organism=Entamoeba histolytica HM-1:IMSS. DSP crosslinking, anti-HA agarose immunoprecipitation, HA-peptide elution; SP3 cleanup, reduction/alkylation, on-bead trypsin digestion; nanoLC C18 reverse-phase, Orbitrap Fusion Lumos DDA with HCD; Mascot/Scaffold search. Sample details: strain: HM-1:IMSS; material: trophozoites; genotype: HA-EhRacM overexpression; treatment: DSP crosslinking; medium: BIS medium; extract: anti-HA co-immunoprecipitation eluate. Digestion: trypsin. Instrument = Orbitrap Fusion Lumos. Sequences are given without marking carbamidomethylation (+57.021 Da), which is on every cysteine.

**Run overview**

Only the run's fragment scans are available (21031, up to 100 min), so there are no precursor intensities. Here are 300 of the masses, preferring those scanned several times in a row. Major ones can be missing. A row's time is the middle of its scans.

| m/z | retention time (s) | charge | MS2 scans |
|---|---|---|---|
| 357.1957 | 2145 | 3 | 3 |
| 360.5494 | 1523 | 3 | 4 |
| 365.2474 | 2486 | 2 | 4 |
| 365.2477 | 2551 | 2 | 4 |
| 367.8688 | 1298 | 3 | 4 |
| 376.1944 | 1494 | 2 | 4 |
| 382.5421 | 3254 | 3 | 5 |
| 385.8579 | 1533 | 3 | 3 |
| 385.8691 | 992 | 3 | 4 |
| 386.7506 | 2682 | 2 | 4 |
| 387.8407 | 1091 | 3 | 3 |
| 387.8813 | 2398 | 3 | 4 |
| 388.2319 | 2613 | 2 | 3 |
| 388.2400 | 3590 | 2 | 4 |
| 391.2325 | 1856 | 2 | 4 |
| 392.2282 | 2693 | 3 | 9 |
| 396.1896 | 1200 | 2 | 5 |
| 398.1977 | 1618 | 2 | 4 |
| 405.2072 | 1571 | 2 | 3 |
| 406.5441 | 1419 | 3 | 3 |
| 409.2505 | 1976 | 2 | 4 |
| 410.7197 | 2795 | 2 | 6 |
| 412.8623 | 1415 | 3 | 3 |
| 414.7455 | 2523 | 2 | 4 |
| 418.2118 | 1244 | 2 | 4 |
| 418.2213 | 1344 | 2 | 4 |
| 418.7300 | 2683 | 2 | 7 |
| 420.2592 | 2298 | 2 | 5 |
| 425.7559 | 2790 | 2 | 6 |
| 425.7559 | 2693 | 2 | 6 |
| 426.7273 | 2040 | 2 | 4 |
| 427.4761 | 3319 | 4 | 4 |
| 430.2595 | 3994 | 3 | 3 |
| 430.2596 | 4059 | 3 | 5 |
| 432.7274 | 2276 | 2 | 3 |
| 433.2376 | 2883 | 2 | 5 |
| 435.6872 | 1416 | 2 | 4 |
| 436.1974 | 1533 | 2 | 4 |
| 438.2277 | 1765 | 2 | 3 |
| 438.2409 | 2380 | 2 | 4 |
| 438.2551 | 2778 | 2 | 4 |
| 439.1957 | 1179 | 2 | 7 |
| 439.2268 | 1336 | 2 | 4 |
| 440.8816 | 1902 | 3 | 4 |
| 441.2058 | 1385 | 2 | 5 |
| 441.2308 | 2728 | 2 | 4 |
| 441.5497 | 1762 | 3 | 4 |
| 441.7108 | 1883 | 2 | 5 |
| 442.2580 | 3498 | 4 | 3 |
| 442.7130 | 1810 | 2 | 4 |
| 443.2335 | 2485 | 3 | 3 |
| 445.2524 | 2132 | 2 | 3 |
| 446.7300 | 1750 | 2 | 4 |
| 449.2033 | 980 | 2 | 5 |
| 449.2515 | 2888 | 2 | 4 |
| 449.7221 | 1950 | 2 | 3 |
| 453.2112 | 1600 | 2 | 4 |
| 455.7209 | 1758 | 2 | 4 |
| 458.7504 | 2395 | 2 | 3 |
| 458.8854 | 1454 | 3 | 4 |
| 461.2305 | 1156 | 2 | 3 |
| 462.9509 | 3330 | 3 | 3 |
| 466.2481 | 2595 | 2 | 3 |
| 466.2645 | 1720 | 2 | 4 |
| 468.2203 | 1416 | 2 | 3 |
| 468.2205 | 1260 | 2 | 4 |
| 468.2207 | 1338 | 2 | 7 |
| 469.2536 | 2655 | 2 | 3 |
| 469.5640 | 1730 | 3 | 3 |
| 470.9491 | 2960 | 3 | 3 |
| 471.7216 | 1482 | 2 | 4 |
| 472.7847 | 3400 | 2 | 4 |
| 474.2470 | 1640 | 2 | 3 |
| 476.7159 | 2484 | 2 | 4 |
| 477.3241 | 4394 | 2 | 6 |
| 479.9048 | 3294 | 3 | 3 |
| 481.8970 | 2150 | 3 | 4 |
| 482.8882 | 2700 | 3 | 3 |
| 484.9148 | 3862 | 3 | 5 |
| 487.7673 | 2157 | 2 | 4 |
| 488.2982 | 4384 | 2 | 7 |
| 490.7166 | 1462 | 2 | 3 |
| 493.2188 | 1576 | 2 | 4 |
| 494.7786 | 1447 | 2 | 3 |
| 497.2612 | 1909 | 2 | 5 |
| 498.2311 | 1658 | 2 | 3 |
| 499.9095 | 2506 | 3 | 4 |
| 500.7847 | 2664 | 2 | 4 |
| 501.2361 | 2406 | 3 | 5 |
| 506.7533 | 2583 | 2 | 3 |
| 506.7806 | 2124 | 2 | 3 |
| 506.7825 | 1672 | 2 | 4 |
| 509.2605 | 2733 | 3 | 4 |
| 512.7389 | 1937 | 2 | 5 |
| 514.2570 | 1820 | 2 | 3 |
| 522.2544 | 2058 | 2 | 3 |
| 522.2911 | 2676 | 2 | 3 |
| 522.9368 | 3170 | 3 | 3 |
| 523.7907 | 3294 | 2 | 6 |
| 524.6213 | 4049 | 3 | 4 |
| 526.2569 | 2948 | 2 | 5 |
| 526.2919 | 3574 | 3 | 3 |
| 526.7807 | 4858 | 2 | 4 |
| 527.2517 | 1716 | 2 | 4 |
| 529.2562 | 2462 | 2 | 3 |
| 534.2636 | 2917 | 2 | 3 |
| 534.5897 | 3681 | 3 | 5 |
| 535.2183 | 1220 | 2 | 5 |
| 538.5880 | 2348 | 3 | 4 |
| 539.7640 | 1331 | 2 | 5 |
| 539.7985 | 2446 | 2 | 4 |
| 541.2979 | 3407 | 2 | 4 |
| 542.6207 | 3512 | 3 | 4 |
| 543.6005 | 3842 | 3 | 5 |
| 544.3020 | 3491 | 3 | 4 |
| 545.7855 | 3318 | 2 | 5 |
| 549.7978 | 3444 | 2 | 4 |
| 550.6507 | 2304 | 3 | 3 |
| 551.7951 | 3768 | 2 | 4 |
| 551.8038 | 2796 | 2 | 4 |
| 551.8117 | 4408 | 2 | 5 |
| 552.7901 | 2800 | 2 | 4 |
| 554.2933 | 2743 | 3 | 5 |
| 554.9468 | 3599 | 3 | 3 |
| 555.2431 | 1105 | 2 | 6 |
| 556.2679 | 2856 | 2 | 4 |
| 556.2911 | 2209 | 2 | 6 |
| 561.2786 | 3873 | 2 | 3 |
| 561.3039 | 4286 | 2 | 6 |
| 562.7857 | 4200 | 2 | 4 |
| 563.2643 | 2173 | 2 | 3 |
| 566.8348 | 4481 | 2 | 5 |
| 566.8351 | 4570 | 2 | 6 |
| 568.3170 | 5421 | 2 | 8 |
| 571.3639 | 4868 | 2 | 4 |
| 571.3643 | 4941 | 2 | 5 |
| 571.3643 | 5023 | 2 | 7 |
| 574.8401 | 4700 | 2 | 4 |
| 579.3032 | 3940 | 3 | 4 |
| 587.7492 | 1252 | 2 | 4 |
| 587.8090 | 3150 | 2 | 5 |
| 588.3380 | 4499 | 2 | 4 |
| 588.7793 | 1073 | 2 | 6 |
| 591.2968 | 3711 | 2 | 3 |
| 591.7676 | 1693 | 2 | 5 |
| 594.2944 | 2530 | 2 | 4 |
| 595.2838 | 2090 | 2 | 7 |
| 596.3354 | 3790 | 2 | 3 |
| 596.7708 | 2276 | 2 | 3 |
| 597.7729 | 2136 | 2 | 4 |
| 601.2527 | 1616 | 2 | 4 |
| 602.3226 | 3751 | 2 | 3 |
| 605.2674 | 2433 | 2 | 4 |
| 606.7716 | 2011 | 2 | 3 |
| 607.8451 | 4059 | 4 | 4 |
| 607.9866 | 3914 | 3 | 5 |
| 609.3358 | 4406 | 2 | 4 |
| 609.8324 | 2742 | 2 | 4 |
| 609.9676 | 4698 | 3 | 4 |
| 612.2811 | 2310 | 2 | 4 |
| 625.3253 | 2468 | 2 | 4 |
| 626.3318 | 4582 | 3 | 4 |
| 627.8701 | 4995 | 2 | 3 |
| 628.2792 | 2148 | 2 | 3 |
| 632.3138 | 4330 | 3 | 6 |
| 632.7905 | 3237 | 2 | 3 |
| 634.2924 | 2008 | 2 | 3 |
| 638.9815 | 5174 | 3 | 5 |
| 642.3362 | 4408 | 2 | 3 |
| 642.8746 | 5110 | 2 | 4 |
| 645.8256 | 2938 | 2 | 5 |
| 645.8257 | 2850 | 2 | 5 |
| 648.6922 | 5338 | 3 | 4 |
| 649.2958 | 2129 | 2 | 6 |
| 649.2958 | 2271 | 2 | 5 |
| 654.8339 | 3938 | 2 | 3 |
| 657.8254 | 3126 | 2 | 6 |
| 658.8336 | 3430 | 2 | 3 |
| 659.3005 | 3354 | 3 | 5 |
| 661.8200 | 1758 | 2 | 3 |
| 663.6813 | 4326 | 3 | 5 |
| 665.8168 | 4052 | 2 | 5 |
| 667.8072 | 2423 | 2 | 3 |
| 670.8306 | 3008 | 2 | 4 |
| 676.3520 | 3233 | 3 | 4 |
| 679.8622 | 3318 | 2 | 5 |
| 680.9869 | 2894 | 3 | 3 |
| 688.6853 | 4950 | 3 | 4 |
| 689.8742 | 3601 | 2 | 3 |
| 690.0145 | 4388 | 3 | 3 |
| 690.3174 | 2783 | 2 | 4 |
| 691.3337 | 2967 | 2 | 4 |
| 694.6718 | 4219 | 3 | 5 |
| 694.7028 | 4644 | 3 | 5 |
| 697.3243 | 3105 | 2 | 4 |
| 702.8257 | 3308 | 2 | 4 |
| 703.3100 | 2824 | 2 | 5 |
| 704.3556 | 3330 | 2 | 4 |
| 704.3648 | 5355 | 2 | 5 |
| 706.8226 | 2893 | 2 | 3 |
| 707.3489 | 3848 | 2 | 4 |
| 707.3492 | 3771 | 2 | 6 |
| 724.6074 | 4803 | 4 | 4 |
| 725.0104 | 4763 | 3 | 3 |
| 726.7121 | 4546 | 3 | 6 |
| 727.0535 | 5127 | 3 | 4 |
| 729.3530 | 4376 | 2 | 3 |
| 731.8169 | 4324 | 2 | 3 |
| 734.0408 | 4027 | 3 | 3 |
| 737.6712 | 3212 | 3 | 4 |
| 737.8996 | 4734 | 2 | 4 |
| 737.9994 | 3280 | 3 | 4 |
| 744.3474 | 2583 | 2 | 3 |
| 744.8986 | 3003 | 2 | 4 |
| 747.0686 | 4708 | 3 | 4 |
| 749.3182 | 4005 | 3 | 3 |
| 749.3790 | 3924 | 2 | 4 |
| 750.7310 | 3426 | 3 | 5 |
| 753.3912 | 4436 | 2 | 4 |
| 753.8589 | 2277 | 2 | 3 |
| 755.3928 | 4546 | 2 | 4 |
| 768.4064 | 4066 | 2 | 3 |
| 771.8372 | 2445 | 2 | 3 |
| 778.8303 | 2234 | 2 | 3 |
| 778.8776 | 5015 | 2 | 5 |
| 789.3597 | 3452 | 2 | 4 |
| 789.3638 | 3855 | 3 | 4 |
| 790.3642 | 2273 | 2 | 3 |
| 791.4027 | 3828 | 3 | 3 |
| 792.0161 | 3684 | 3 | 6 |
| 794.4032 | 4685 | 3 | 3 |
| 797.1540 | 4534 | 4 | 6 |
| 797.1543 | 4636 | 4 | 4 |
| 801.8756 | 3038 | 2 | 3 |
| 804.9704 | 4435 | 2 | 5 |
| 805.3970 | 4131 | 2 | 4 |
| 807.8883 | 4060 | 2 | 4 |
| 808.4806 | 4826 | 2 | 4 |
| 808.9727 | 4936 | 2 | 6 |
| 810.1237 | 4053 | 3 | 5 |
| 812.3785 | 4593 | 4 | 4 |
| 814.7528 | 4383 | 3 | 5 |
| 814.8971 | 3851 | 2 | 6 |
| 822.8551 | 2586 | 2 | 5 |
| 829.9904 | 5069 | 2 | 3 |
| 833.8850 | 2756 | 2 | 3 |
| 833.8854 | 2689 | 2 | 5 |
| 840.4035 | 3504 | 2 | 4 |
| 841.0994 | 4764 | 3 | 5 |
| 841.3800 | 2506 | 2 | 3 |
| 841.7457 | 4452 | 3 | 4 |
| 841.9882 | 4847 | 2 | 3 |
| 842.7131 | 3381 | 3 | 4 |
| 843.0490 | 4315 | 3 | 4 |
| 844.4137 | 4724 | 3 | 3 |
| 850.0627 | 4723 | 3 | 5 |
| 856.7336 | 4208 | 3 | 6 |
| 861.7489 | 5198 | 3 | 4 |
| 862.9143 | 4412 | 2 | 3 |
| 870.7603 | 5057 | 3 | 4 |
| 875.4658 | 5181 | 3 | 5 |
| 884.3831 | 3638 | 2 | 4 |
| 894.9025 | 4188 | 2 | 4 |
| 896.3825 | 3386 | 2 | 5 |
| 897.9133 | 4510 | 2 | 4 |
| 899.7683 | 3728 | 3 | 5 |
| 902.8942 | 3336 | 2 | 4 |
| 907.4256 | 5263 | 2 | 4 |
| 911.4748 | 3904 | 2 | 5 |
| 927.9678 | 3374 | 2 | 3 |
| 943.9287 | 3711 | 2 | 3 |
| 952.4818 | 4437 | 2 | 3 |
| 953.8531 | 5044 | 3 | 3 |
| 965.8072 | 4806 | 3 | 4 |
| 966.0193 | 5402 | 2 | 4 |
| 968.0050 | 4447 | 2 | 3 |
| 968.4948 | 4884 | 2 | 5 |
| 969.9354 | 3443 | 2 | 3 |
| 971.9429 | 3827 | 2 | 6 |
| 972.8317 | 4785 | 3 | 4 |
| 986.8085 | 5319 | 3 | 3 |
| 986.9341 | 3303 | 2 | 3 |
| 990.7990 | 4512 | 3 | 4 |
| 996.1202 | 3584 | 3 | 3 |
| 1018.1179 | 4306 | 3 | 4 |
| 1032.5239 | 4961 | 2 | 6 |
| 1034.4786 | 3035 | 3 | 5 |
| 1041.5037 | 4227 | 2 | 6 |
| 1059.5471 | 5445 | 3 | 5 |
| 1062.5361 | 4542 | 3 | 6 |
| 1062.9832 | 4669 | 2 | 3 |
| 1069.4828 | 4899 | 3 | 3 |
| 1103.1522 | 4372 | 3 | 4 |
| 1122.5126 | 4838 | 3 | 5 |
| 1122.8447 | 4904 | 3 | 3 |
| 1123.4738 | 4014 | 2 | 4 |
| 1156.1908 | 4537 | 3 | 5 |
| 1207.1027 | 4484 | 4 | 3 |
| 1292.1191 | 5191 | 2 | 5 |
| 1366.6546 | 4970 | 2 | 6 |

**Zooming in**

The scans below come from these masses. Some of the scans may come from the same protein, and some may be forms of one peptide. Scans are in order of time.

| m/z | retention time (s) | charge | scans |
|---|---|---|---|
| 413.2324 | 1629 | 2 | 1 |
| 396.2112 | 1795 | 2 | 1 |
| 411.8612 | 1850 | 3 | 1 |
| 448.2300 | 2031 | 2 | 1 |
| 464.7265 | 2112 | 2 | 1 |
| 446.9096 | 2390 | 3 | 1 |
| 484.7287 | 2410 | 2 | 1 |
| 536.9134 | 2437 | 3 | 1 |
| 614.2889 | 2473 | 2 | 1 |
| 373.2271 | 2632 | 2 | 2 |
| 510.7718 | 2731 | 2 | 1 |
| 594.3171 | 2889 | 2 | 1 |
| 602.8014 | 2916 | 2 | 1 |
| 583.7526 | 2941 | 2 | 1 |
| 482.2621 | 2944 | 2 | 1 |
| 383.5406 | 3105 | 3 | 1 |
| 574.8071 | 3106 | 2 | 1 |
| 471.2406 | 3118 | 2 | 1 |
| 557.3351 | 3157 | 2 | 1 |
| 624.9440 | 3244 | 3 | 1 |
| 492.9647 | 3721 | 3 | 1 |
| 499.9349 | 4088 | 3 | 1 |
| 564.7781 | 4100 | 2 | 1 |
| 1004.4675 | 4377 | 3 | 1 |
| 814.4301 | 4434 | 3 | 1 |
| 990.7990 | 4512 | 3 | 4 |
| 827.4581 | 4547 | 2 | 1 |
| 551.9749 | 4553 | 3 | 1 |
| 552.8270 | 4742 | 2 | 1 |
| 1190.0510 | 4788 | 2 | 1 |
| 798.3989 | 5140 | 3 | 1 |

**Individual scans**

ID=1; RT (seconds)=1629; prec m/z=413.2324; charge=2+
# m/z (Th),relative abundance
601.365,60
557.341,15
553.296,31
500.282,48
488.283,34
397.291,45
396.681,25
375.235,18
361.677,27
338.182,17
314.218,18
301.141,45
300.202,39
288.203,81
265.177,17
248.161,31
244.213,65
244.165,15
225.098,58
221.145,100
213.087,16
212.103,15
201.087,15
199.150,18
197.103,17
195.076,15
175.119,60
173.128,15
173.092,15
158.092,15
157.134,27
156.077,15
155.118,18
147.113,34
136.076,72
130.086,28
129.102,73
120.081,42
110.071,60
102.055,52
Best candidate: SHLAELR (highly likely, 95%)
Protein: Uncharacterized protein (EHI_175040, C4LZM9)
Annotated peaks:
102.055 immonium E
110.071 immonium H
158.092 y1-NH3
175.119 y1
197.103 a2
225.098 b2
288.203 y2
338.182 b3
488.283 y4
601.365 y5

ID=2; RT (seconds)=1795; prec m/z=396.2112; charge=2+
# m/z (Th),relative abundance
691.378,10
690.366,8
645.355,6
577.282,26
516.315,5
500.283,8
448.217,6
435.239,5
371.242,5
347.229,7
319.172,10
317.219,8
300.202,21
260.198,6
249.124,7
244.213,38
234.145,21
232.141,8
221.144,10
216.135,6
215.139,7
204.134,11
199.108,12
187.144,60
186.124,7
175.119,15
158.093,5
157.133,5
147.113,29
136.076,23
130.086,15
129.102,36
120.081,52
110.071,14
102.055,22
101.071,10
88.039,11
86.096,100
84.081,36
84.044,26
Best candidate: TLDDISK (almost certain, 99%)
Protein: Serine/threonine-protein phosphatase (EHI_151480, C4LSJ0)
Annotated peaks:
84.081 immonium K-NH3
86.096 immonium L/I
88.039 immonium D
129.102 y1-H2O
130.086 y1-NH3
147.113 y1
187.144 a2
215.139 b2
216.135 y2-H2O
234.145 y2
347.229 y3
577.282 y5
690.366 y6

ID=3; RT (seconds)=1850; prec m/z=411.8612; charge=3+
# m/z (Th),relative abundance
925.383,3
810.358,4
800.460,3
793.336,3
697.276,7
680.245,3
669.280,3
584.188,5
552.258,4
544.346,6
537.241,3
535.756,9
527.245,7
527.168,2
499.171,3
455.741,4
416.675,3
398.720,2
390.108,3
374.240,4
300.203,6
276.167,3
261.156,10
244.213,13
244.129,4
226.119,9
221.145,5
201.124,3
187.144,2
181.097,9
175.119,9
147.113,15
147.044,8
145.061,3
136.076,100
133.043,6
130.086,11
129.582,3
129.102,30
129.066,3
Best candidate: YCNDHGILNK (almost certain, 99%)
Protein: asparagine--tRNA ligase (EHI_126920, C4LWW8)
Annotated peaks:
129.102 y1-H2O
130.086 y1-NH3
133.043 immonium C(cam)
136.076 immonium Y
147.113 y1
244.129 y2-NH3
261.156 y2
374.240 y3
390.108 int(CND)
398.720 y7(2+)
455.741 y8(2+)
527.168 int(CNDH)
527.245 y9-NH3(2+)
535.756 y9(2+)
544.346 y5

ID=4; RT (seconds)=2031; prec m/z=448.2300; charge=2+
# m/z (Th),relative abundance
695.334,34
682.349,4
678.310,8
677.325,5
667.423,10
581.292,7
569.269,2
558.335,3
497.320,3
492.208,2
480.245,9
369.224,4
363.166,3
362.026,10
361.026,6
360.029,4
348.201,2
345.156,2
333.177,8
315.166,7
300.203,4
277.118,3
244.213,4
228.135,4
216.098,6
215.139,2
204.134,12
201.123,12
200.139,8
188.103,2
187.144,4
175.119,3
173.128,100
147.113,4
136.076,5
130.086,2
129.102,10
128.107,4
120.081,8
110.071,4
Best candidate: SINTFEGK (almost certain, 99%)
Protein: 90 kDa heat shock protein, putative (EHI_163480, C4M3S9)
Annotated peaks:
120.081 immonium F
129.102 y1-H2O
130.086 y1-NH3
147.113 y1
173.128 a2
188.103 int(NT-CO)
200.139 int(IN-CO)
201.123 b2
204.134 y2
216.098 int(NT)
228.135 int(IN)
277.118 int(FE)
315.166 b3
333.177 y3
345.156 int(NTF-H2O)
363.166 int(NTF)
480.245 y4
492.208 int(NTFE)
581.292 y5
677.325 y6-H2O
678.310 y6-NH3
695.334 y6

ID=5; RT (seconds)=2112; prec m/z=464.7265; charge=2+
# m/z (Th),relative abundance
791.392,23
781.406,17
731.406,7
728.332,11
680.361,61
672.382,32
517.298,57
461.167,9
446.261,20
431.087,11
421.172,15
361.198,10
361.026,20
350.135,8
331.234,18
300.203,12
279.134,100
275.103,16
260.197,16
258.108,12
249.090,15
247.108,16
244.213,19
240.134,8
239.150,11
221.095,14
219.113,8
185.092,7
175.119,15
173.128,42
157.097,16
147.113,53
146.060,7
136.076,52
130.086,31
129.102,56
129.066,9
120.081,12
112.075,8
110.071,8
Best candidate: M(ox)TYADAIK (almost certain, 99%)
Protein: asparagine--tRNA ligase (EHI_126920, C4LWW8)
Annotated peaks:
129.102 y1-H2O
130.086 y1-NH3
136.076 immonium Y
147.113 y1
185.092 b2-CH4SO
221.095 a2
249.090 b2
258.108 int(ADA)
260.197 y2
331.234 y3
350.135 int(YAD)
421.172 int(YADA)
446.261 y4
517.298 y5
680.361 y6
781.406 y7

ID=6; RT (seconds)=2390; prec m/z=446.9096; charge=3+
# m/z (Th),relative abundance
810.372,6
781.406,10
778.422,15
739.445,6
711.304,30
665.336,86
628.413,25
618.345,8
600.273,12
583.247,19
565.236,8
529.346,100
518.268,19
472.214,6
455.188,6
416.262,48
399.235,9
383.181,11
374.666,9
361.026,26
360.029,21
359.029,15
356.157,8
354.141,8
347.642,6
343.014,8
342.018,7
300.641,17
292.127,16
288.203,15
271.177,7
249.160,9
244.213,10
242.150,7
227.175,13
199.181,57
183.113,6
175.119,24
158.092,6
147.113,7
Best candidate: SEHTQQVLQLR (almost certain, 99%)
Protein: asparagine--tRNA ligase (EHI_126920, C4LWW8)
Annotated peaks:
158.092 y1-NH3
175.119 y1
242.150 int(LQ)
271.177 y2-NH3
288.203 y2
292.127 b5(2+)
347.642 b6-NH3(2+)
354.141 b3
356.157 b6(2+)
399.235 y3-NH3
416.262 y3
455.188 b4
529.346 y4
565.236 b5-H2O
583.247 b5
628.413 y5
711.304 b6
739.445 y6-NH3
810.372 b7

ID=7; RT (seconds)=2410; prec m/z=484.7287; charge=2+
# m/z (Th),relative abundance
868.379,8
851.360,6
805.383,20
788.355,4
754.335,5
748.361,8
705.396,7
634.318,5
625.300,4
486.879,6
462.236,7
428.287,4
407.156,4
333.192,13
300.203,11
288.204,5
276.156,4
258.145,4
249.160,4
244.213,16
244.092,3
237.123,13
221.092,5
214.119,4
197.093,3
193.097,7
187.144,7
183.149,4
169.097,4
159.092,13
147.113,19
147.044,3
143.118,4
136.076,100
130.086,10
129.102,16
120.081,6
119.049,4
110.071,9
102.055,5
Best candidate: YGNSDVWK (almost certain, 99%)
Protein: Serine/threonine-protein phosphatase (EHI_151480, C4LSJ0)
Annotated peaks:
129.102 y1-H2O
130.086 y1-NH3
136.076 immonium Y
147.113 y1
159.092 immonium W
193.097 a2
221.092 b2
333.192 y2
634.318 y5
748.361 y6
788.355 y7-NH3
805.383 y7

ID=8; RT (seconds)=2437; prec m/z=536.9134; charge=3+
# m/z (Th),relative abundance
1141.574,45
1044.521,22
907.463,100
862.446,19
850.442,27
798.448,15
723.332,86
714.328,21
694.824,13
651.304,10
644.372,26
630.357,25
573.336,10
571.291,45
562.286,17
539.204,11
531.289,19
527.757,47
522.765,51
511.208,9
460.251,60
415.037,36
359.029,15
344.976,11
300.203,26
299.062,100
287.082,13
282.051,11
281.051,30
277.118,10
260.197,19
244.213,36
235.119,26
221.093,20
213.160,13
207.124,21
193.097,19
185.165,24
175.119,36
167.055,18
Best candidate: YGSCPHGGYGLGVER (almost certain, 99%)
Protein: asparagine--tRNA ligase (EHI_126920, C4LWW8)
Annotated peaks:
175.119 y1
193.097 a2
207.124 int(PH-CO)
221.093 b2
235.119 int(PH)
460.251 y4
522.765 y10(2+)
562.286 y11-H2O(2+)
571.291 y11(2+)
573.336 y5
630.357 y6
651.304 y12(2+)
694.824 y13(2+)
714.328 y14-H2O(2+)
723.332 y14(2+)
850.442 y8
907.463 y9
1044.521 y10
1141.574 y11

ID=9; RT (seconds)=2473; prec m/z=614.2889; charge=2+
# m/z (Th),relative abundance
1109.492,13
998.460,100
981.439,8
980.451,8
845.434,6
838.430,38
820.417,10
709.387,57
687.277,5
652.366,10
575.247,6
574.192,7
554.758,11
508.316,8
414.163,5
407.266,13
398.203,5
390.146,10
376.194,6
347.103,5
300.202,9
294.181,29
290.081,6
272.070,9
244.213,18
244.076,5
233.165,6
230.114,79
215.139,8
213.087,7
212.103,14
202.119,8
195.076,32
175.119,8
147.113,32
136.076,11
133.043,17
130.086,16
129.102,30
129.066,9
Best candidate: TQCEGGSTLFK (almost certain, 99%)
Protein: asparagine--tRNA ligase (EHI_126920, C4LWW8)
Annotated peaks:
129.102 y1-H2O
130.086 y1-NH3
133.043 immonium C(cam)
147.113 y1
202.119 a2
212.103 b2-H2O
213.087 b2-NH3
215.139 int(TL)
230.114 b2
272.070 int(CE-H2O)
290.081 int(CE)
294.181 y2
347.103 int(CEG)
390.146 b3
407.266 y3
508.316 y4
554.758 y10-H2O(2+)
652.366 y6
709.387 y7
820.417 y8-H2O
838.430 y8
980.451 y9-H2O
981.439 y9-NH3
998.460 y9
1109.492 y10-NH3

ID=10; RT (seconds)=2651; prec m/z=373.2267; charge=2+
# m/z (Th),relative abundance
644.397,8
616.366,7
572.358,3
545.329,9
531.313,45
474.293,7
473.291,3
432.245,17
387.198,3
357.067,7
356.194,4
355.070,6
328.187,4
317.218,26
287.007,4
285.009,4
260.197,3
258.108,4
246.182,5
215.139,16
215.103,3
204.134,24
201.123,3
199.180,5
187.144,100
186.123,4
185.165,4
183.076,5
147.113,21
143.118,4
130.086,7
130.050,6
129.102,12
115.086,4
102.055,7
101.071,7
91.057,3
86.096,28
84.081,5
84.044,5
Best candidate: TLVDLGK (almost certain, 99%)
Protein: 90 kDa heat shock protein, putative (EHI_163480, C4M3S9)
Annotated peaks:
84.081 immonium K-NH3
86.096 immonium L/I
129.102 y1-H2O
130.086 y1-NH3
147.113 y1
186.123 y2-H2O
187.144 a2
204.134 y2
215.103 int(VD)
215.139 b2
317.218 y3
328.187 int(LVD)
432.245 y4
531.313 y5
644.397 y6

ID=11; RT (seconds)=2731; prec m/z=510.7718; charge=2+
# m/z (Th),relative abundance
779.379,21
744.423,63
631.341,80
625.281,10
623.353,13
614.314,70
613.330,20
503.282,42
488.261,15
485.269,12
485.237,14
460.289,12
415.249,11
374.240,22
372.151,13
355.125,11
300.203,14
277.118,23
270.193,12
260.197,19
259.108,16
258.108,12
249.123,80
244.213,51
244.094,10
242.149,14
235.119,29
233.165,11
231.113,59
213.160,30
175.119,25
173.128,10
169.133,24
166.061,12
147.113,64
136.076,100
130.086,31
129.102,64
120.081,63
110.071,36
Best candidate: EFIQENIK (almost certain, 99%)
Protein: 90 kDa heat shock protein, putative (EHI_163480, C4M3S9)
Annotated peaks:
120.081 immonium F
129.102 y1-H2O
130.086 y1-NH3
147.113 y1
242.149 int(IQ)
244.094 int(EN)
249.123 a2
258.108 int(QE)
259.108 b2-H2O
260.197 y2
277.118 b2
372.151 int(QEN)
374.240 y3
485.237 int(IQEN)
485.269 y4-H2O
503.282 y4
613.330 y5-H2O
614.314 y5-NH3
631.341 y5
744.423 y6

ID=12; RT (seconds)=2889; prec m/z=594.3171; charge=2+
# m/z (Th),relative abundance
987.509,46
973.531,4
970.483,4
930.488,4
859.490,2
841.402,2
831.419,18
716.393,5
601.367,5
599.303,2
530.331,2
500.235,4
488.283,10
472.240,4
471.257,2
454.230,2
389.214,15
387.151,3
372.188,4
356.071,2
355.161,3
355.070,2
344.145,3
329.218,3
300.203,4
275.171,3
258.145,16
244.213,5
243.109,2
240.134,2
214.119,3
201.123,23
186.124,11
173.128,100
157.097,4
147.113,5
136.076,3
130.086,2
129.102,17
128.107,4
Best candidate: TVGVDDIVNQK (almost certain, 99%)
Protein: 90 kDa heat shock protein, putative (EHI_163480, C4M3S9)
Annotated peaks:
129.102 y1-H2O
130.086 y1-NH3
147.113 y1
157.097 int(VG)
173.128 a2
186.124 int(VN-CO)
201.123 b2
214.119 int(VN)
240.134 b3-H2O
243.109 int(NQ)
258.145 b3
275.171 y2
344.145 int(DDI)
372.188 y3-NH3
387.151 int(GVDD)
389.214 y3
454.230 b5-H2O
471.257 y4-NH3
472.240 b5
488.283 y4
601.367 y5
716.393 y6
831.419 y7
930.488 y8
970.483 y9-NH3
987.509 y9

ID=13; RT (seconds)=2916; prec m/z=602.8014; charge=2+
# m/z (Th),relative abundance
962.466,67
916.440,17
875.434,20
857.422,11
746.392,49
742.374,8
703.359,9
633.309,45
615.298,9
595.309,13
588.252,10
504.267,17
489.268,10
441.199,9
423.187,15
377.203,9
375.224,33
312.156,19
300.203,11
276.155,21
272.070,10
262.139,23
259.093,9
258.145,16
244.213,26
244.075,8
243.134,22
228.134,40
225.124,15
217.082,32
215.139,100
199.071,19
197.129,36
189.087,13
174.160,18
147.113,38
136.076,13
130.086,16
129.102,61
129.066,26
Best candidate: ELSEIEEVEK (almost certain, 99%)
Protein: 90 kDa heat shock protein, putative (EHI_163480, C4M3S9)
Annotated peaks:
129.102 y1-H2O
130.086 y1-NH3
147.113 y1
189.087 int(SE-CO)
199.071 int(SE-H2O)
215.139 a2
217.082 int(SE)
225.124 b2-H2O
243.134 b2
258.145 y2-H2O
259.093 int(EE)
276.155 y2
312.156 b3-H2O
375.224 y3
441.199 b4-H2O
504.267 y4
615.298 y5-H2O
633.309 y5
746.392 y6
857.422 y7-H2O
875.434 y7
962.466 y8
Probably mixed in: ECSSFAFTEK (2+, m/z 603.26): y3 377.203, y5 595.309, y6 742.374, y8 916.440

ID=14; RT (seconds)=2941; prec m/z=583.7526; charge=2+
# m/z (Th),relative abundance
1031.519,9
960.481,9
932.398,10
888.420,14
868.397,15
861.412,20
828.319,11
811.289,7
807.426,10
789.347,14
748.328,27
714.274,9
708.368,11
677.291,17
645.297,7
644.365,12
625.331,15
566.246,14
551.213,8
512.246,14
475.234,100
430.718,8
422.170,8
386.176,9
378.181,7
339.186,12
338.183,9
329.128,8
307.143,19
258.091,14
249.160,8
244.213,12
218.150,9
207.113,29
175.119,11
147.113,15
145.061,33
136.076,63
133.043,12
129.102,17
Best candidate: SFCM(ox)LSSYR (almost certain, 99%)
Protein: asparagine--tRNA ligase (EHI_126920, C4LWW8)
Annotated peaks:
133.043 immonium C(cam)
136.076 immonium Y
175.119 y1
207.113 a2
338.183 y2
512.246 y4
625.331 y5
708.368 y6-CH4SO
868.397 y7-CH4SO
932.398 y7
Probably mixed in: SGSTFTHAVLASDPCAK (3+, m/z 583.61): b2 145.061, y1 147.113, y2 218.150, y3 378.181, y4 475.234, y6 677.291, y7 748.328, b8 789.347, y8 861.412, b9 888.420, y9 960.481, y10 1031.519

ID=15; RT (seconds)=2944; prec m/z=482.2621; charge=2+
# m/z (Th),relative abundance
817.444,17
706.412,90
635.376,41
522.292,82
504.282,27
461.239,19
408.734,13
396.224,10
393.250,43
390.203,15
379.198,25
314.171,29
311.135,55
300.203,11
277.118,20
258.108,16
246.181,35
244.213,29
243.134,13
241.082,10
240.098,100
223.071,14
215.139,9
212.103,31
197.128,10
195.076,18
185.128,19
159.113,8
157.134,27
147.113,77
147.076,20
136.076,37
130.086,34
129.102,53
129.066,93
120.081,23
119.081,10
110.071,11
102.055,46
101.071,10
Best candidate: EQAIEFVK (almost certain, 99%)
Protein: 90 kDa heat shock protein, putative (EHI_163480, C4M3S9)
Annotated peaks:
101.071 immonium Q
102.055 a1
120.081 immonium F
129.102 y1-H2O
130.086 y1-NH3
147.113 y1
157.134 int(AI-CO)
185.128 int(AI)
215.139 int(IE-CO)
240.098 b2-H2O
241.082 b2-NH3
243.134 int(IE)
246.181 y2
258.108 b2
277.118 int(EF)
311.135 b3-H2O
314.171 int(AIE)
390.203 int(IEF)
393.250 y3
408.734 y7-H2O(2+)
461.239 int(AIEF)
504.282 y4-H2O
522.292 y4
635.376 y5
706.412 y6
817.444 y7-NH3

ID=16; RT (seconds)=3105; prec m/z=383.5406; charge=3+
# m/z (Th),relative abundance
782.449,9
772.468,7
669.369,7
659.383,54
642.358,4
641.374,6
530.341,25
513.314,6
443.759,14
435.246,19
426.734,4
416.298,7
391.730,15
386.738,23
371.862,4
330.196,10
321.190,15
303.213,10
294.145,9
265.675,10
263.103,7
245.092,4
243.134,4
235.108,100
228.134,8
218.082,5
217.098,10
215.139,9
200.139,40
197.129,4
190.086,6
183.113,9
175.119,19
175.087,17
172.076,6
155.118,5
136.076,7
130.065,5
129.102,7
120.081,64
Best candidate: DFNLENIKR (almost certain, 99%)
Protein: 90 kDa heat shock protein, putative (EHI_163480, C4M3S9)
Annotated peaks:
120.081 immonium F
175.119 y1
200.139 y3-NH3(2+)
215.139 int(LE-CO)
228.134 int(NL)
235.108 a2
243.134 int(LE)
245.092 b2-H2O
263.103 b2
265.675 y4(2+)
303.213 y2
321.190 y5-H2O(2+)
330.196 y5(2+)
386.738 y6(2+)
416.298 y3
435.246 y7-NH3(2+)
443.759 y7(2+)
513.314 y4-NH3
530.341 y4
641.374 y5-H2O
642.358 y5-NH3
659.383 y5
772.468 y6

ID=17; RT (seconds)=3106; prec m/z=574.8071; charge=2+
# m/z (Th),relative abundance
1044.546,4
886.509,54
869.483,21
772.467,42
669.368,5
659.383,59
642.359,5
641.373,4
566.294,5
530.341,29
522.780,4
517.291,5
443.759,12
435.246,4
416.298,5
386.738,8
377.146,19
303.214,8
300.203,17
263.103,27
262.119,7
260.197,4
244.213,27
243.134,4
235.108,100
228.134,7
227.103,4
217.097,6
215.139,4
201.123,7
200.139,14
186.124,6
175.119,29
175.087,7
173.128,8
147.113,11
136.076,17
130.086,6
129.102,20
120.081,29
The same neutral mass as scan 16, in a different charge state and at about the same time. Recurring here: scan 16's y1, y2, y3, y4, y5, y6, y6(2+) and y7(2+).
Best candidate: DFNLENIKR (almost certain, 99%)
Protein: 90 kDa heat shock protein, putative (EHI_163480, C4M3S9)
Annotated peaks:
120.081 immonium F
175.119 y1
200.139 int(NL-CO)
215.139 int(LE-CO)
228.134 int(NL)
235.108 a2
243.134 int(LE)
262.119 int(FN)
263.103 b2
303.214 y2
377.146 b3
386.738 y6(2+)
416.298 y3
435.246 y7-NH3(2+)
443.759 y7(2+)
517.291 y8(2+)
530.341 y4
566.294 prec-NH3(2+)
641.373 y5-H2O
642.359 y5-NH3
659.383 y5
772.467 y6
869.483 y7-NH3
886.509 y7

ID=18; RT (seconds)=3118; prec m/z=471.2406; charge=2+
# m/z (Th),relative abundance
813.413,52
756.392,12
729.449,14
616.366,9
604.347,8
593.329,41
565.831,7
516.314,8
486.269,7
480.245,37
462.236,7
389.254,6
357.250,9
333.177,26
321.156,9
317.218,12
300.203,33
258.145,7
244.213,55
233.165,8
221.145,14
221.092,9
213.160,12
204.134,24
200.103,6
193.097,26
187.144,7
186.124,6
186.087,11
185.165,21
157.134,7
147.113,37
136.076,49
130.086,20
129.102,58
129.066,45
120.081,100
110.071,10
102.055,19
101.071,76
Best candidate: GAGYLFGEK (almost certain, 99%)
Protein: Serine/threonine-protein phosphatase (EHI_151480, C4LSJ0)
Annotated peaks:
101.071 a2
102.055 immonium E
120.081 immonium F
129.066 b2
129.102 y1-H2O
130.086 y1-NH3
136.076 immonium Y
147.113 y1
186.087 b3
193.097 int(GY-CO)
221.092 int(GY)
258.145 y2-H2O
333.177 y3
462.236 b5
480.245 y4
593.329 y5
756.392 y6
813.413 y7

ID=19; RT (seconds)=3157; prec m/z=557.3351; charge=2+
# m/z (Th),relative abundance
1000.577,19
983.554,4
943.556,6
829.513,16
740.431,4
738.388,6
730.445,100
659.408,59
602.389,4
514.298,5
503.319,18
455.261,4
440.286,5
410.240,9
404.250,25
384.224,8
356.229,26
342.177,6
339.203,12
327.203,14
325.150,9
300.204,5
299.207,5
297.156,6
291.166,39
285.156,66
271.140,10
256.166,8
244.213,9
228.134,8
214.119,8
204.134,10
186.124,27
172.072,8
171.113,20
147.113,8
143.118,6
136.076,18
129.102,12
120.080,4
Best candidate: LGNVAGVVISGK (almost certain, 99%)
Protein: 90 kDa heat shock protein, putative (EHI_163480, C4M3S9)
Annotated peaks:
129.102 y1-H2O
143.118 a2
147.113 y1
171.113 b2
172.072 int(GN)
186.124 y2-H2O
204.134 y2
214.119 int(NV)
228.134 int(VAG)
256.166 int(GVV)
271.140 int(GNV)
285.156 b3
291.166 y3
327.203 int(VAGV)
342.177 int(GNVA)
356.229 a4
384.224 b4
404.250 y4
455.261 b5
503.319 y5
602.389 y6
659.408 y7
730.445 y8
829.513 y9
943.556 y10
983.554 y11-NH3
1000.577 y11

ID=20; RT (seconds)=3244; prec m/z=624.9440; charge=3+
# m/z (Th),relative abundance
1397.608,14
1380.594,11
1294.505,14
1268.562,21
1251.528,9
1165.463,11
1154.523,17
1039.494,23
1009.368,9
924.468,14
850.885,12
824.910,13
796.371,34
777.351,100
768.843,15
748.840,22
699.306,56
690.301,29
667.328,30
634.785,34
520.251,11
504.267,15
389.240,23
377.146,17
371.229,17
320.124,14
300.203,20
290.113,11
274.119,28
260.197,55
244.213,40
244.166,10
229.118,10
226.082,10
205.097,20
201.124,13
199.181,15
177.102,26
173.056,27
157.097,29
Best candidate: DGFGVENDDKEYDELK (almost certain, 99%)
Protein: 90 kDa heat shock protein, putative (EHI_163480, C4M3S9)
Annotated peaks:
157.097 int(GV)
173.056 b2
177.102 int(GF-CO)
201.124 int(VE-CO)
205.097 int(GF)
229.118 int(VE)
260.197 y2
320.124 b3
371.229 y3-H2O
377.146 b4
389.240 y3
504.267 y4
520.251 y8(2+)
634.785 y10(2+)
667.328 y5
690.301 y11-H2O(2+)
699.306 y11(2+)
748.840 y12(2+)
768.843 y13-NH3(2+)
777.351 y13(2+)
796.371 y6
850.885 y14(2+)
924.468 y7
1039.494 y8
1154.523 y9
1251.528 y10-NH3
1268.562 y10
1397.608 y11

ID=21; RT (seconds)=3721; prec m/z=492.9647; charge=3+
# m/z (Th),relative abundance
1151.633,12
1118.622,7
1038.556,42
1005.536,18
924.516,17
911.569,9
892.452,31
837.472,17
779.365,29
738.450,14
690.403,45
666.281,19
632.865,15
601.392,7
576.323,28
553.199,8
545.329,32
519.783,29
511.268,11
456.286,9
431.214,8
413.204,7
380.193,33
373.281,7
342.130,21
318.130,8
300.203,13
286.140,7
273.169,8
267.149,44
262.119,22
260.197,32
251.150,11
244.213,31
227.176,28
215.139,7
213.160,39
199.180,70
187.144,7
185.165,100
Best candidate: VLIINGEHDIIIK (almost certain, 99%)
Protein: 90 kDa heat shock protein, putative (EHI_163480, C4M3S9)
Annotated peaks:
185.165 a2
187.144 y3(2+)
213.160 b2
260.197 y2
373.281 y3
511.268 y9-NH3(2+)
519.783 y9(2+)
576.323 y10(2+)
601.392 y5
632.865 y11(2+)
738.450 y6
924.516 y8
1038.556 y9
1151.633 y10

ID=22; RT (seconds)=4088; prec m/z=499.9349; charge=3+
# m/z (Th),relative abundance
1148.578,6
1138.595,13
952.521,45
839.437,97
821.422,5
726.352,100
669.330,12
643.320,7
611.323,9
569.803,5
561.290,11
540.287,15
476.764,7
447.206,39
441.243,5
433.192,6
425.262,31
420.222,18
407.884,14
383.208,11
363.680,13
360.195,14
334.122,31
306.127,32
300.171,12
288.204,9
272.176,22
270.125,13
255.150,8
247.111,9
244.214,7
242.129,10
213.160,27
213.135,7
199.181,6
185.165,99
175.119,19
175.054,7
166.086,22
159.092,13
Best candidate: LVM(ox)WLLGEDHIR (almost certain, 99%)
Protein: asparagine--tRNA ligase (EHI_126920, C4LWW8)
Annotated peaks:
159.092 immonium W
175.119 y1
185.165 a2
213.135 y3(2+)
213.160 b2
247.111 int(VM(ox))
272.176 int(WL-CO)
288.204 y2
300.171 int(WL)
306.127 int(M(ox)W-CO)
334.122 int(M(ox)W)
360.195 b3
363.680 y6(2+)
420.222 y7(2+)
425.262 y3
433.192 int(VM(ox)W)
447.206 int(M(ox)WL)
476.764 y8(2+)
540.287 y4
561.290 y9-NH3(2+)
569.803 y9(2+)
611.323 y10-CH4SO(2+)
643.320 y10(2+)
669.330 y5
726.352 y6
821.422 y7-H2O
839.437 y7
952.521 y8
1138.595 y9

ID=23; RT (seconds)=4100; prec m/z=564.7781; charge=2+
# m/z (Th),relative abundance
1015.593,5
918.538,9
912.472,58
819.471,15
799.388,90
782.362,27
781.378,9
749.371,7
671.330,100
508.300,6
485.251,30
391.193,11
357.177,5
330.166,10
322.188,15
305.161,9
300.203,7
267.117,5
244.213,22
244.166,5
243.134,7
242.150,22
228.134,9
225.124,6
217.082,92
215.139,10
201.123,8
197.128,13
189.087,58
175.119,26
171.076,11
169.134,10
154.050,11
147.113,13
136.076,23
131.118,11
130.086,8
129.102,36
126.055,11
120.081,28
Best candidate: SEIQWYFR (almost certain, 99%)
Protein: asparagine--tRNA ligase (EHI_126920, C4LWW8)
Annotated peaks:
120.081 immonium F
136.076 immonium Y
175.119 y1
189.087 a2
215.139 int(EI-CO)
217.082 b2
225.124 int(EI-H2O)
242.150 int(IQ)
243.134 int(EI)
305.161 y2-NH3
322.188 y2
330.166 b3
485.251 y3
671.330 y4
782.362 y5-NH3
799.388 y5
912.472 y6

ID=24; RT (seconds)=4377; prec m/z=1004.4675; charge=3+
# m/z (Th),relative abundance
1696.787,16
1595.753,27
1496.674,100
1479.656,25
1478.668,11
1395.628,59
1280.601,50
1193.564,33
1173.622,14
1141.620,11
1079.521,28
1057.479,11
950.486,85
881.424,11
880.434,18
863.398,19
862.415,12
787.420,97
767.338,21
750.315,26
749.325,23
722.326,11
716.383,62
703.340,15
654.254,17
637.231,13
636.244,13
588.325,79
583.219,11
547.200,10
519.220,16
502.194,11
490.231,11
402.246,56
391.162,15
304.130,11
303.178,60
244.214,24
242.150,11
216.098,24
Best candidate: GM(ox)YNTALIQSGYTVTDSNEYAQWVQR (almost certain, 99%)
Protein: 90 kDa heat shock protein, putative (EHI_163480, C4M3S9)
Annotated peaks:
216.098 int(NT)
242.150 int(IQ)
303.178 y2
304.130 b3-CH4SO
402.246 y3
519.220 b5-CH4SO
583.219 b5
588.325 y4
636.244 b6-H2O
637.231 b6-NH3
654.254 b6
703.340 b7-CH4SO
716.383 y5
749.325 b7-H2O
750.315 b7-NH3
767.338 b7
787.420 y6
862.415 b8-H2O
863.398 b8-NH3
950.486 y7
1057.479 y18-H2O(2+)
1079.521 y8
1193.564 y9
1280.601 y10
1395.628 y11
1478.668 y12-H2O
1479.656 y12-NH3
1496.674 y12
1595.753 y13
1696.787 y14

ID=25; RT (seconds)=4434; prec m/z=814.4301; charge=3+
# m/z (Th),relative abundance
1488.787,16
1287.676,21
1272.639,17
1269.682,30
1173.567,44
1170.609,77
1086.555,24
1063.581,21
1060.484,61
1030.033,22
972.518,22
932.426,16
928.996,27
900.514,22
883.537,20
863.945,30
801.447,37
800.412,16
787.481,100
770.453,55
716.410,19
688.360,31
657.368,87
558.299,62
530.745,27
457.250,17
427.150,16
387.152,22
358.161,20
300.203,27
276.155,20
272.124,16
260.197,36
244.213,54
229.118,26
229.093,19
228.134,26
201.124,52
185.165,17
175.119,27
Best candidate: GVINNSLQQSLSHYVLAQNDLK (highly likely, 90%)
Protein: Oxysterol binding protein, putative (EHI_050360, C4LTR1)
Annotated peaks:
260.197 y2
688.360 y6
801.447 y7
863.945 y15-NH3(2+)
900.514 y8
928.996 y16(2+)
972.518 y17(2+)
1063.581 y9
1086.555 y19(2+)
1287.676 y11
Probably mixed in: FTVEHGNFQIVGDDLLVTNPAR (3+, m/z 814.75): y1 175.119, y4 457.250, y5 558.299, y6 657.368, y7 770.453, y8 883.537, b8 932.426, b9 1060.484, y11 1170.609, b10 1173.567, y12 1269.682, b11 1272.639

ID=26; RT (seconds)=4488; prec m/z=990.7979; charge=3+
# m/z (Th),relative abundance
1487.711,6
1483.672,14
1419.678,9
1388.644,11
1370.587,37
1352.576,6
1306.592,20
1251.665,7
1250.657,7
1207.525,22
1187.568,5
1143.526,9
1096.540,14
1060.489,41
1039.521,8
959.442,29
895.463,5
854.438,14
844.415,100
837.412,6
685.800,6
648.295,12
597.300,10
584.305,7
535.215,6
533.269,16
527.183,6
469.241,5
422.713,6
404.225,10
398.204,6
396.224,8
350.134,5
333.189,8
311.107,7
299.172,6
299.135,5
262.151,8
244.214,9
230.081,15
Best candidate: NSPVAQSAVNAGYEVIYM(ox)TDPVDEAASR (almost certain, 99%)
Protein: 90 kDa heat shock protein, putative (EHI_163480, C4M3S9)
Annotated peaks:
262.151 y2
299.135 b3
299.172 int(VAQ)
311.107 int(YM(ox))
333.189 y3
350.134 int(GYE)
396.224 int(PVAQ)
398.204 b4
404.225 y4
422.713 y8(2+)
469.241 b5
527.183 int(YM(ox)TD)
533.269 y5
597.300 b6
648.295 y6
685.800 y12(2+)
837.412 b9-NH3
844.415 y8
854.438 b9
959.442 y9
1039.521 b11
1060.489 y10
1096.540 b12
1143.526 y11-CH4SO
1207.525 y11
1306.592 y12-CH4SO
1352.576 y12-H2O
1370.587 y12
1388.644 b14
1419.678 y27-H2O(2+)
1483.672 y13
1487.711 b15

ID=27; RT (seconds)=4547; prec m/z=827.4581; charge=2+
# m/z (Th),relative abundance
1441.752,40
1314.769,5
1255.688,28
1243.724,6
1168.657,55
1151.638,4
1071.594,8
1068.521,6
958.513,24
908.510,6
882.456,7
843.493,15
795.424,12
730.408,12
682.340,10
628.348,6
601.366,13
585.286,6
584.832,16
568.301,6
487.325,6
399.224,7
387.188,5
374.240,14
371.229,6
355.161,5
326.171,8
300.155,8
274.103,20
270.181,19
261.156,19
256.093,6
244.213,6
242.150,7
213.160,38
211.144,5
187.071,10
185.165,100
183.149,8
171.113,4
Best candidate: VIGESPIDLENIINK (almost certain, 99%)
Protein: asparagine--tRNA ligase (EHI_126920, C4LWW8)
Annotated peaks:
171.113 int(IG)
183.149 int(PI-CO)
185.165 a2
187.071 int(GE)
211.144 int(PI)
213.160 b2
256.093 int(GES-H2O)
261.156 y2
270.181 b3
274.103 int(GES)
300.155 int(IGE)
326.171 int(PID)
371.229 a4
374.240 y3
387.188 int(IGES)
399.224 b4
487.325 y4
568.301 int(PIDLE)
584.832 y10(2+)
601.366 y5
628.348 y11(2+)
682.340 int(PIDLEN)
730.408 y6
843.493 y7
958.513 y8
1071.594 y9
1151.638 y10-NH3
1168.657 y10
1255.688 y11
1441.752 y13

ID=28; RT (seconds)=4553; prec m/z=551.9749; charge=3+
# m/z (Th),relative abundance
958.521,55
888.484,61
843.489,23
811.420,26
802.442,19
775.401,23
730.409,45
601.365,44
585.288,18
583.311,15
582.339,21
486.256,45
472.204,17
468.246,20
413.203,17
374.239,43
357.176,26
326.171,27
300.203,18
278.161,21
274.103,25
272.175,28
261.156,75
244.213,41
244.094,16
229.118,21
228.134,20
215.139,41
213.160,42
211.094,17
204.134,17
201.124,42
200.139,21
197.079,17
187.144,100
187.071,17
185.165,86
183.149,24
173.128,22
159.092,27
The same neutral mass as scan 27, at another charge and at about the same time. The peaks in common include scan 27's b2, y2, y3, y5, y6, y7 and y8.
Best candidate: VIGESPIDLENIINK (almost certain, 99%)
Protein: asparagine--tRNA ligase (EHI_126920, C4LWW8)
Annotated peaks:
185.165 a2
187.071 int(GE)
200.139 int(NI-CO)
201.124 int(ID-CO)
213.160 b2
228.134 int(NI)
229.118 int(ID)
244.094 int(EN)
261.156 y2
274.103 int(GES)
326.171 int(PID)
357.176 int(LEN)
374.239 y3
413.203 int(SPID)
468.246 b5-H2O
472.204 int(DLEN)
486.256 b5
583.311 b6
601.365 y5
730.409 y6
811.420 b8
843.489 y7
958.521 y8

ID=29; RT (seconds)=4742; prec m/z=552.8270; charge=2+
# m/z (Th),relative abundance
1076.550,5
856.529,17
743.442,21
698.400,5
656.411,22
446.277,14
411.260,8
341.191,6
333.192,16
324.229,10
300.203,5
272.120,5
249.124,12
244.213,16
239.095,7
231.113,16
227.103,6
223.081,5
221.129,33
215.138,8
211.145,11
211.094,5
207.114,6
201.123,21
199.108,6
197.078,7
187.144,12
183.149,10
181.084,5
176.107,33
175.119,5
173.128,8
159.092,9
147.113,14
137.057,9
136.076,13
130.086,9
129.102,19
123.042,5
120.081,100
Best candidate: FTLSPILWK (almost certain, 99%)
Protein: Uncharacterized protein (EHI_175040, C4LZM9)
Annotated peaks:
120.081 immonium F
129.102 y1-H2O
130.086 y1-NH3
147.113 y1
159.092 immonium W
173.128 int(LS-CO)
183.149 int(PI-CO)
187.144 int(TL-CO)
201.123 int(LS)
211.145 int(PI)
215.138 int(TL)
221.129 a2
231.113 b2-H2O
249.124 b2
324.229 int(PIL)
333.192 y2
411.260 int(LSPI)
446.277 y3
656.411 y5
743.442 y6
856.529 y7

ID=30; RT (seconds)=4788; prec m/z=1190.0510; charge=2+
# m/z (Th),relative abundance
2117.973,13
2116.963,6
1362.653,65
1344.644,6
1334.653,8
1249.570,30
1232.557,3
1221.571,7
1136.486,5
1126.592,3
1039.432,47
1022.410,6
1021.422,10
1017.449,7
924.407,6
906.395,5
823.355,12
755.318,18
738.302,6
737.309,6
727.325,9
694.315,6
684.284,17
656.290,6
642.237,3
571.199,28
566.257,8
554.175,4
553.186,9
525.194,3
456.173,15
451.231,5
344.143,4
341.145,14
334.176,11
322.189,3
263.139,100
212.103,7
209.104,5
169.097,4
Best candidate: AHLEDQETDPLLPNEDDLAPF (almost certain, 99%)
Protein: Tetraspanin family protein (EHI_016390, C4M3W1)
Annotated peaks:
169.097 int(AP)
209.104 b2
212.103 int(PN)
263.139 y2
322.189 b3
334.176 y3
341.145 int(PNE)
344.143 int(DDL)
451.231 b4
456.173 int(PNED)
566.257 b5
571.199 int(PNEDD)
684.284 int(PNEDDL)
694.315 b6
823.355 b7
906.395 b8-H2O
924.407 b8
1017.449 y9
1021.422 b9-H2O
1022.410 b9-NH3
1039.432 b9
1136.486 b10
1221.571 a11
1249.570 b11
1334.653 a12
1344.644 b12-H2O
1362.653 b12
2116.963 b19
2117.973 b19 M+1

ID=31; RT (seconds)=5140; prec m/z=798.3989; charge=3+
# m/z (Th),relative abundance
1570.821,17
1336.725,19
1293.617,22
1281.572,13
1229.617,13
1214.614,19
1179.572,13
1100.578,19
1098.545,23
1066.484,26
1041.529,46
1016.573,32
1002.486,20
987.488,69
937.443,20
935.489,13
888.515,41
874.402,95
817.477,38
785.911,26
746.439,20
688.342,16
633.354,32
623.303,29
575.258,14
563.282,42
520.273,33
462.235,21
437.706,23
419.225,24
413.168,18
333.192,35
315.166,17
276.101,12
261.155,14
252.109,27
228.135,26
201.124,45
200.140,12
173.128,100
Best candidate: NHPPEIADILNLEM(ox)QVTEWK (almost certain, 99%)
Protein: asparagine--tRNA ligase (EHI_126920, C4LWW8)
Annotated peaks:
173.128 int(VT-CO)
200.140 int(LN-CO)
201.124 int(VT)
228.135 int(LN)
252.109 b2
276.101 int(M(ox)Q)
333.192 y2
437.706 b8(2+)
462.235 y3
563.282 y4
575.258 b5
623.303 int(PPEIAD)
688.342 b6
874.402 b8
937.443 y7
987.488 b9
1002.486 y8-CH4SO
1066.484 y8
1100.578 b10
1179.572 y9
1214.614 b11
1229.617 y10-CH4SO
1293.617 y10
1570.821 y13-CH4SO

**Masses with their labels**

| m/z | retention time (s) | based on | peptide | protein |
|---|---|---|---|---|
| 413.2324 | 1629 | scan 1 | SHLAELR | Uncharacterized protein (C4LZM9) |
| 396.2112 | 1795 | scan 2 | TLDDISK | Serine/threonine-protein phosphatase (C4LSJ0) |
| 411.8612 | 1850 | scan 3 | YCNDHGILNK | asparagine--tRNA ligase (C4LWW8) |
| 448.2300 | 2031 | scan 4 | SINTFEGK | 90 kDa heat shock protein, putative (C4M3S9) |
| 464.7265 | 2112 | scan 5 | M(ox)TYADAIK | asparagine--tRNA ligase (C4LWW8) |
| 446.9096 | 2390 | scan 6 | SEHTQQVLQLR | asparagine--tRNA ligase (C4LWW8) |
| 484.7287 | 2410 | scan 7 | YGNSDVWK | Serine/threonine-protein phosphatase (C4LSJ0) |
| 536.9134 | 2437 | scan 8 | YGSCPHGGYGLGVER | asparagine--tRNA ligase (C4LWW8) |
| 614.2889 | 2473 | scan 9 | TQCEGGSTLFK | asparagine--tRNA ligase (C4LWW8) |
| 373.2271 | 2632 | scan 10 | TLVDLGK | 90 kDa heat shock protein, putative (C4M3S9) |
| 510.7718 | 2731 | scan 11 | EFIQENIK | 90 kDa heat shock protein, putative (C4M3S9) |
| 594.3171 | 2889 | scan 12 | TVGVDDIVNQK | 90 kDa heat shock protein, putative (C4M3S9) |
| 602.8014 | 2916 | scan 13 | ELSEIEEVEK | 90 kDa heat shock protein, putative (C4M3S9) |
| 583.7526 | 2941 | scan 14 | SFCM(ox)LSSYR | asparagine--tRNA ligase (C4LWW8) |
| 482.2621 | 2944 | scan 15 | EQAIEFVK | 90 kDa heat shock protein, putative (C4M3S9) |
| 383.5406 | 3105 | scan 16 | DFNLENIKR | 90 kDa heat shock protein, putative (C4M3S9) |
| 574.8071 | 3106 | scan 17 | DFNLENIKR | 90 kDa heat shock protein, putative (C4M3S9) |
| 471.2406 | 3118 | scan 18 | GAGYLFGEK | Serine/threonine-protein phosphatase (C4LSJ0) |
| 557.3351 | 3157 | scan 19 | LGNVAGVVISGK | 90 kDa heat shock protein, putative (C4M3S9) |
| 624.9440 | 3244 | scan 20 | DGFGVENDDKEYDELK | 90 kDa heat shock protein, putative (C4M3S9) |
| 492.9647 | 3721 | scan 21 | VLIINGEHDIIIK | 90 kDa heat shock protein, putative (C4M3S9) |
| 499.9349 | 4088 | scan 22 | LVM(ox)WLLGEDHIR | asparagine--tRNA ligase (C4LWW8) |
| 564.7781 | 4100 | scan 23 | SEIQWYFR | asparagine--tRNA ligase (C4LWW8) |
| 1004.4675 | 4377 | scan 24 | GM(ox)YNTALIQSGYTVTDSNEYAQWVQR | 90 kDa heat shock protein, putative (C4M3S9) |
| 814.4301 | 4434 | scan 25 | GVINNSLQQSLSHYVLAQNDLK | Oxysterol binding protein, putative (C4LTR1) |
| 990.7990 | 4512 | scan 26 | NSPVAQSAVNAGYEVIYM(ox)TDPVDEAASR | 90 kDa heat shock protein, putative (C4M3S9) |
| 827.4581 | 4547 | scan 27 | VIGESPIDLENIINK | asparagine--tRNA ligase (C4LWW8) |
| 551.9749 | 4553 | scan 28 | VIGESPIDLENIINK | asparagine--tRNA ligase (C4LWW8) |
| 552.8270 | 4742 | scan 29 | FTLSPILWK | Uncharacterized protein (C4LZM9) |
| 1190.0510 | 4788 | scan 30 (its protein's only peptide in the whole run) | AHLEDQETDPLLPNEDDLAPF | Tetraspanin family protein (C4M3W1) (rests on one peptide) |
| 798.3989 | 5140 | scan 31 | NHPPEIADILNLEM(ox)QVTEWK | asparagine--tRNA ligase (C4LWW8) |

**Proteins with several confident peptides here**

- Scans 1 and 29: 2 peptides of Uncharacterized protein (EHI_175040, C4LZM9). These scans cover residues 99-105 and 434-442 of its 570 residues.
- Scans 2, 7 and 18: 3 peptides of Serine/threonine-protein phosphatase (EHI_151480, C4LSJ0). These scans cover residues 131-138, 170-176 and 210-218 of its 297 residues.
- Scans 3, 5, 6, 8, 9, 14, 22, 23, 27, 28 and 31: 10 peptides of asparagine--tRNA ligase (EHI_126920, C4LWW8). These scans cover residues 93-127, 144-162, 181-191, 219-227, 295-312 and 411-437 of its 451 residues.
- Scans 4, 10, 11, 12, 13, 15, 16, 17, 19, 20, 21, 24 and 26: 12 peptides of 90 kDa heat shock protein, putative (EHI_163480, C4M3S9). These scans cover residues 502-568, 579-590, 611-632, 643-676, 681-690 and 698-708 of its 711 residues.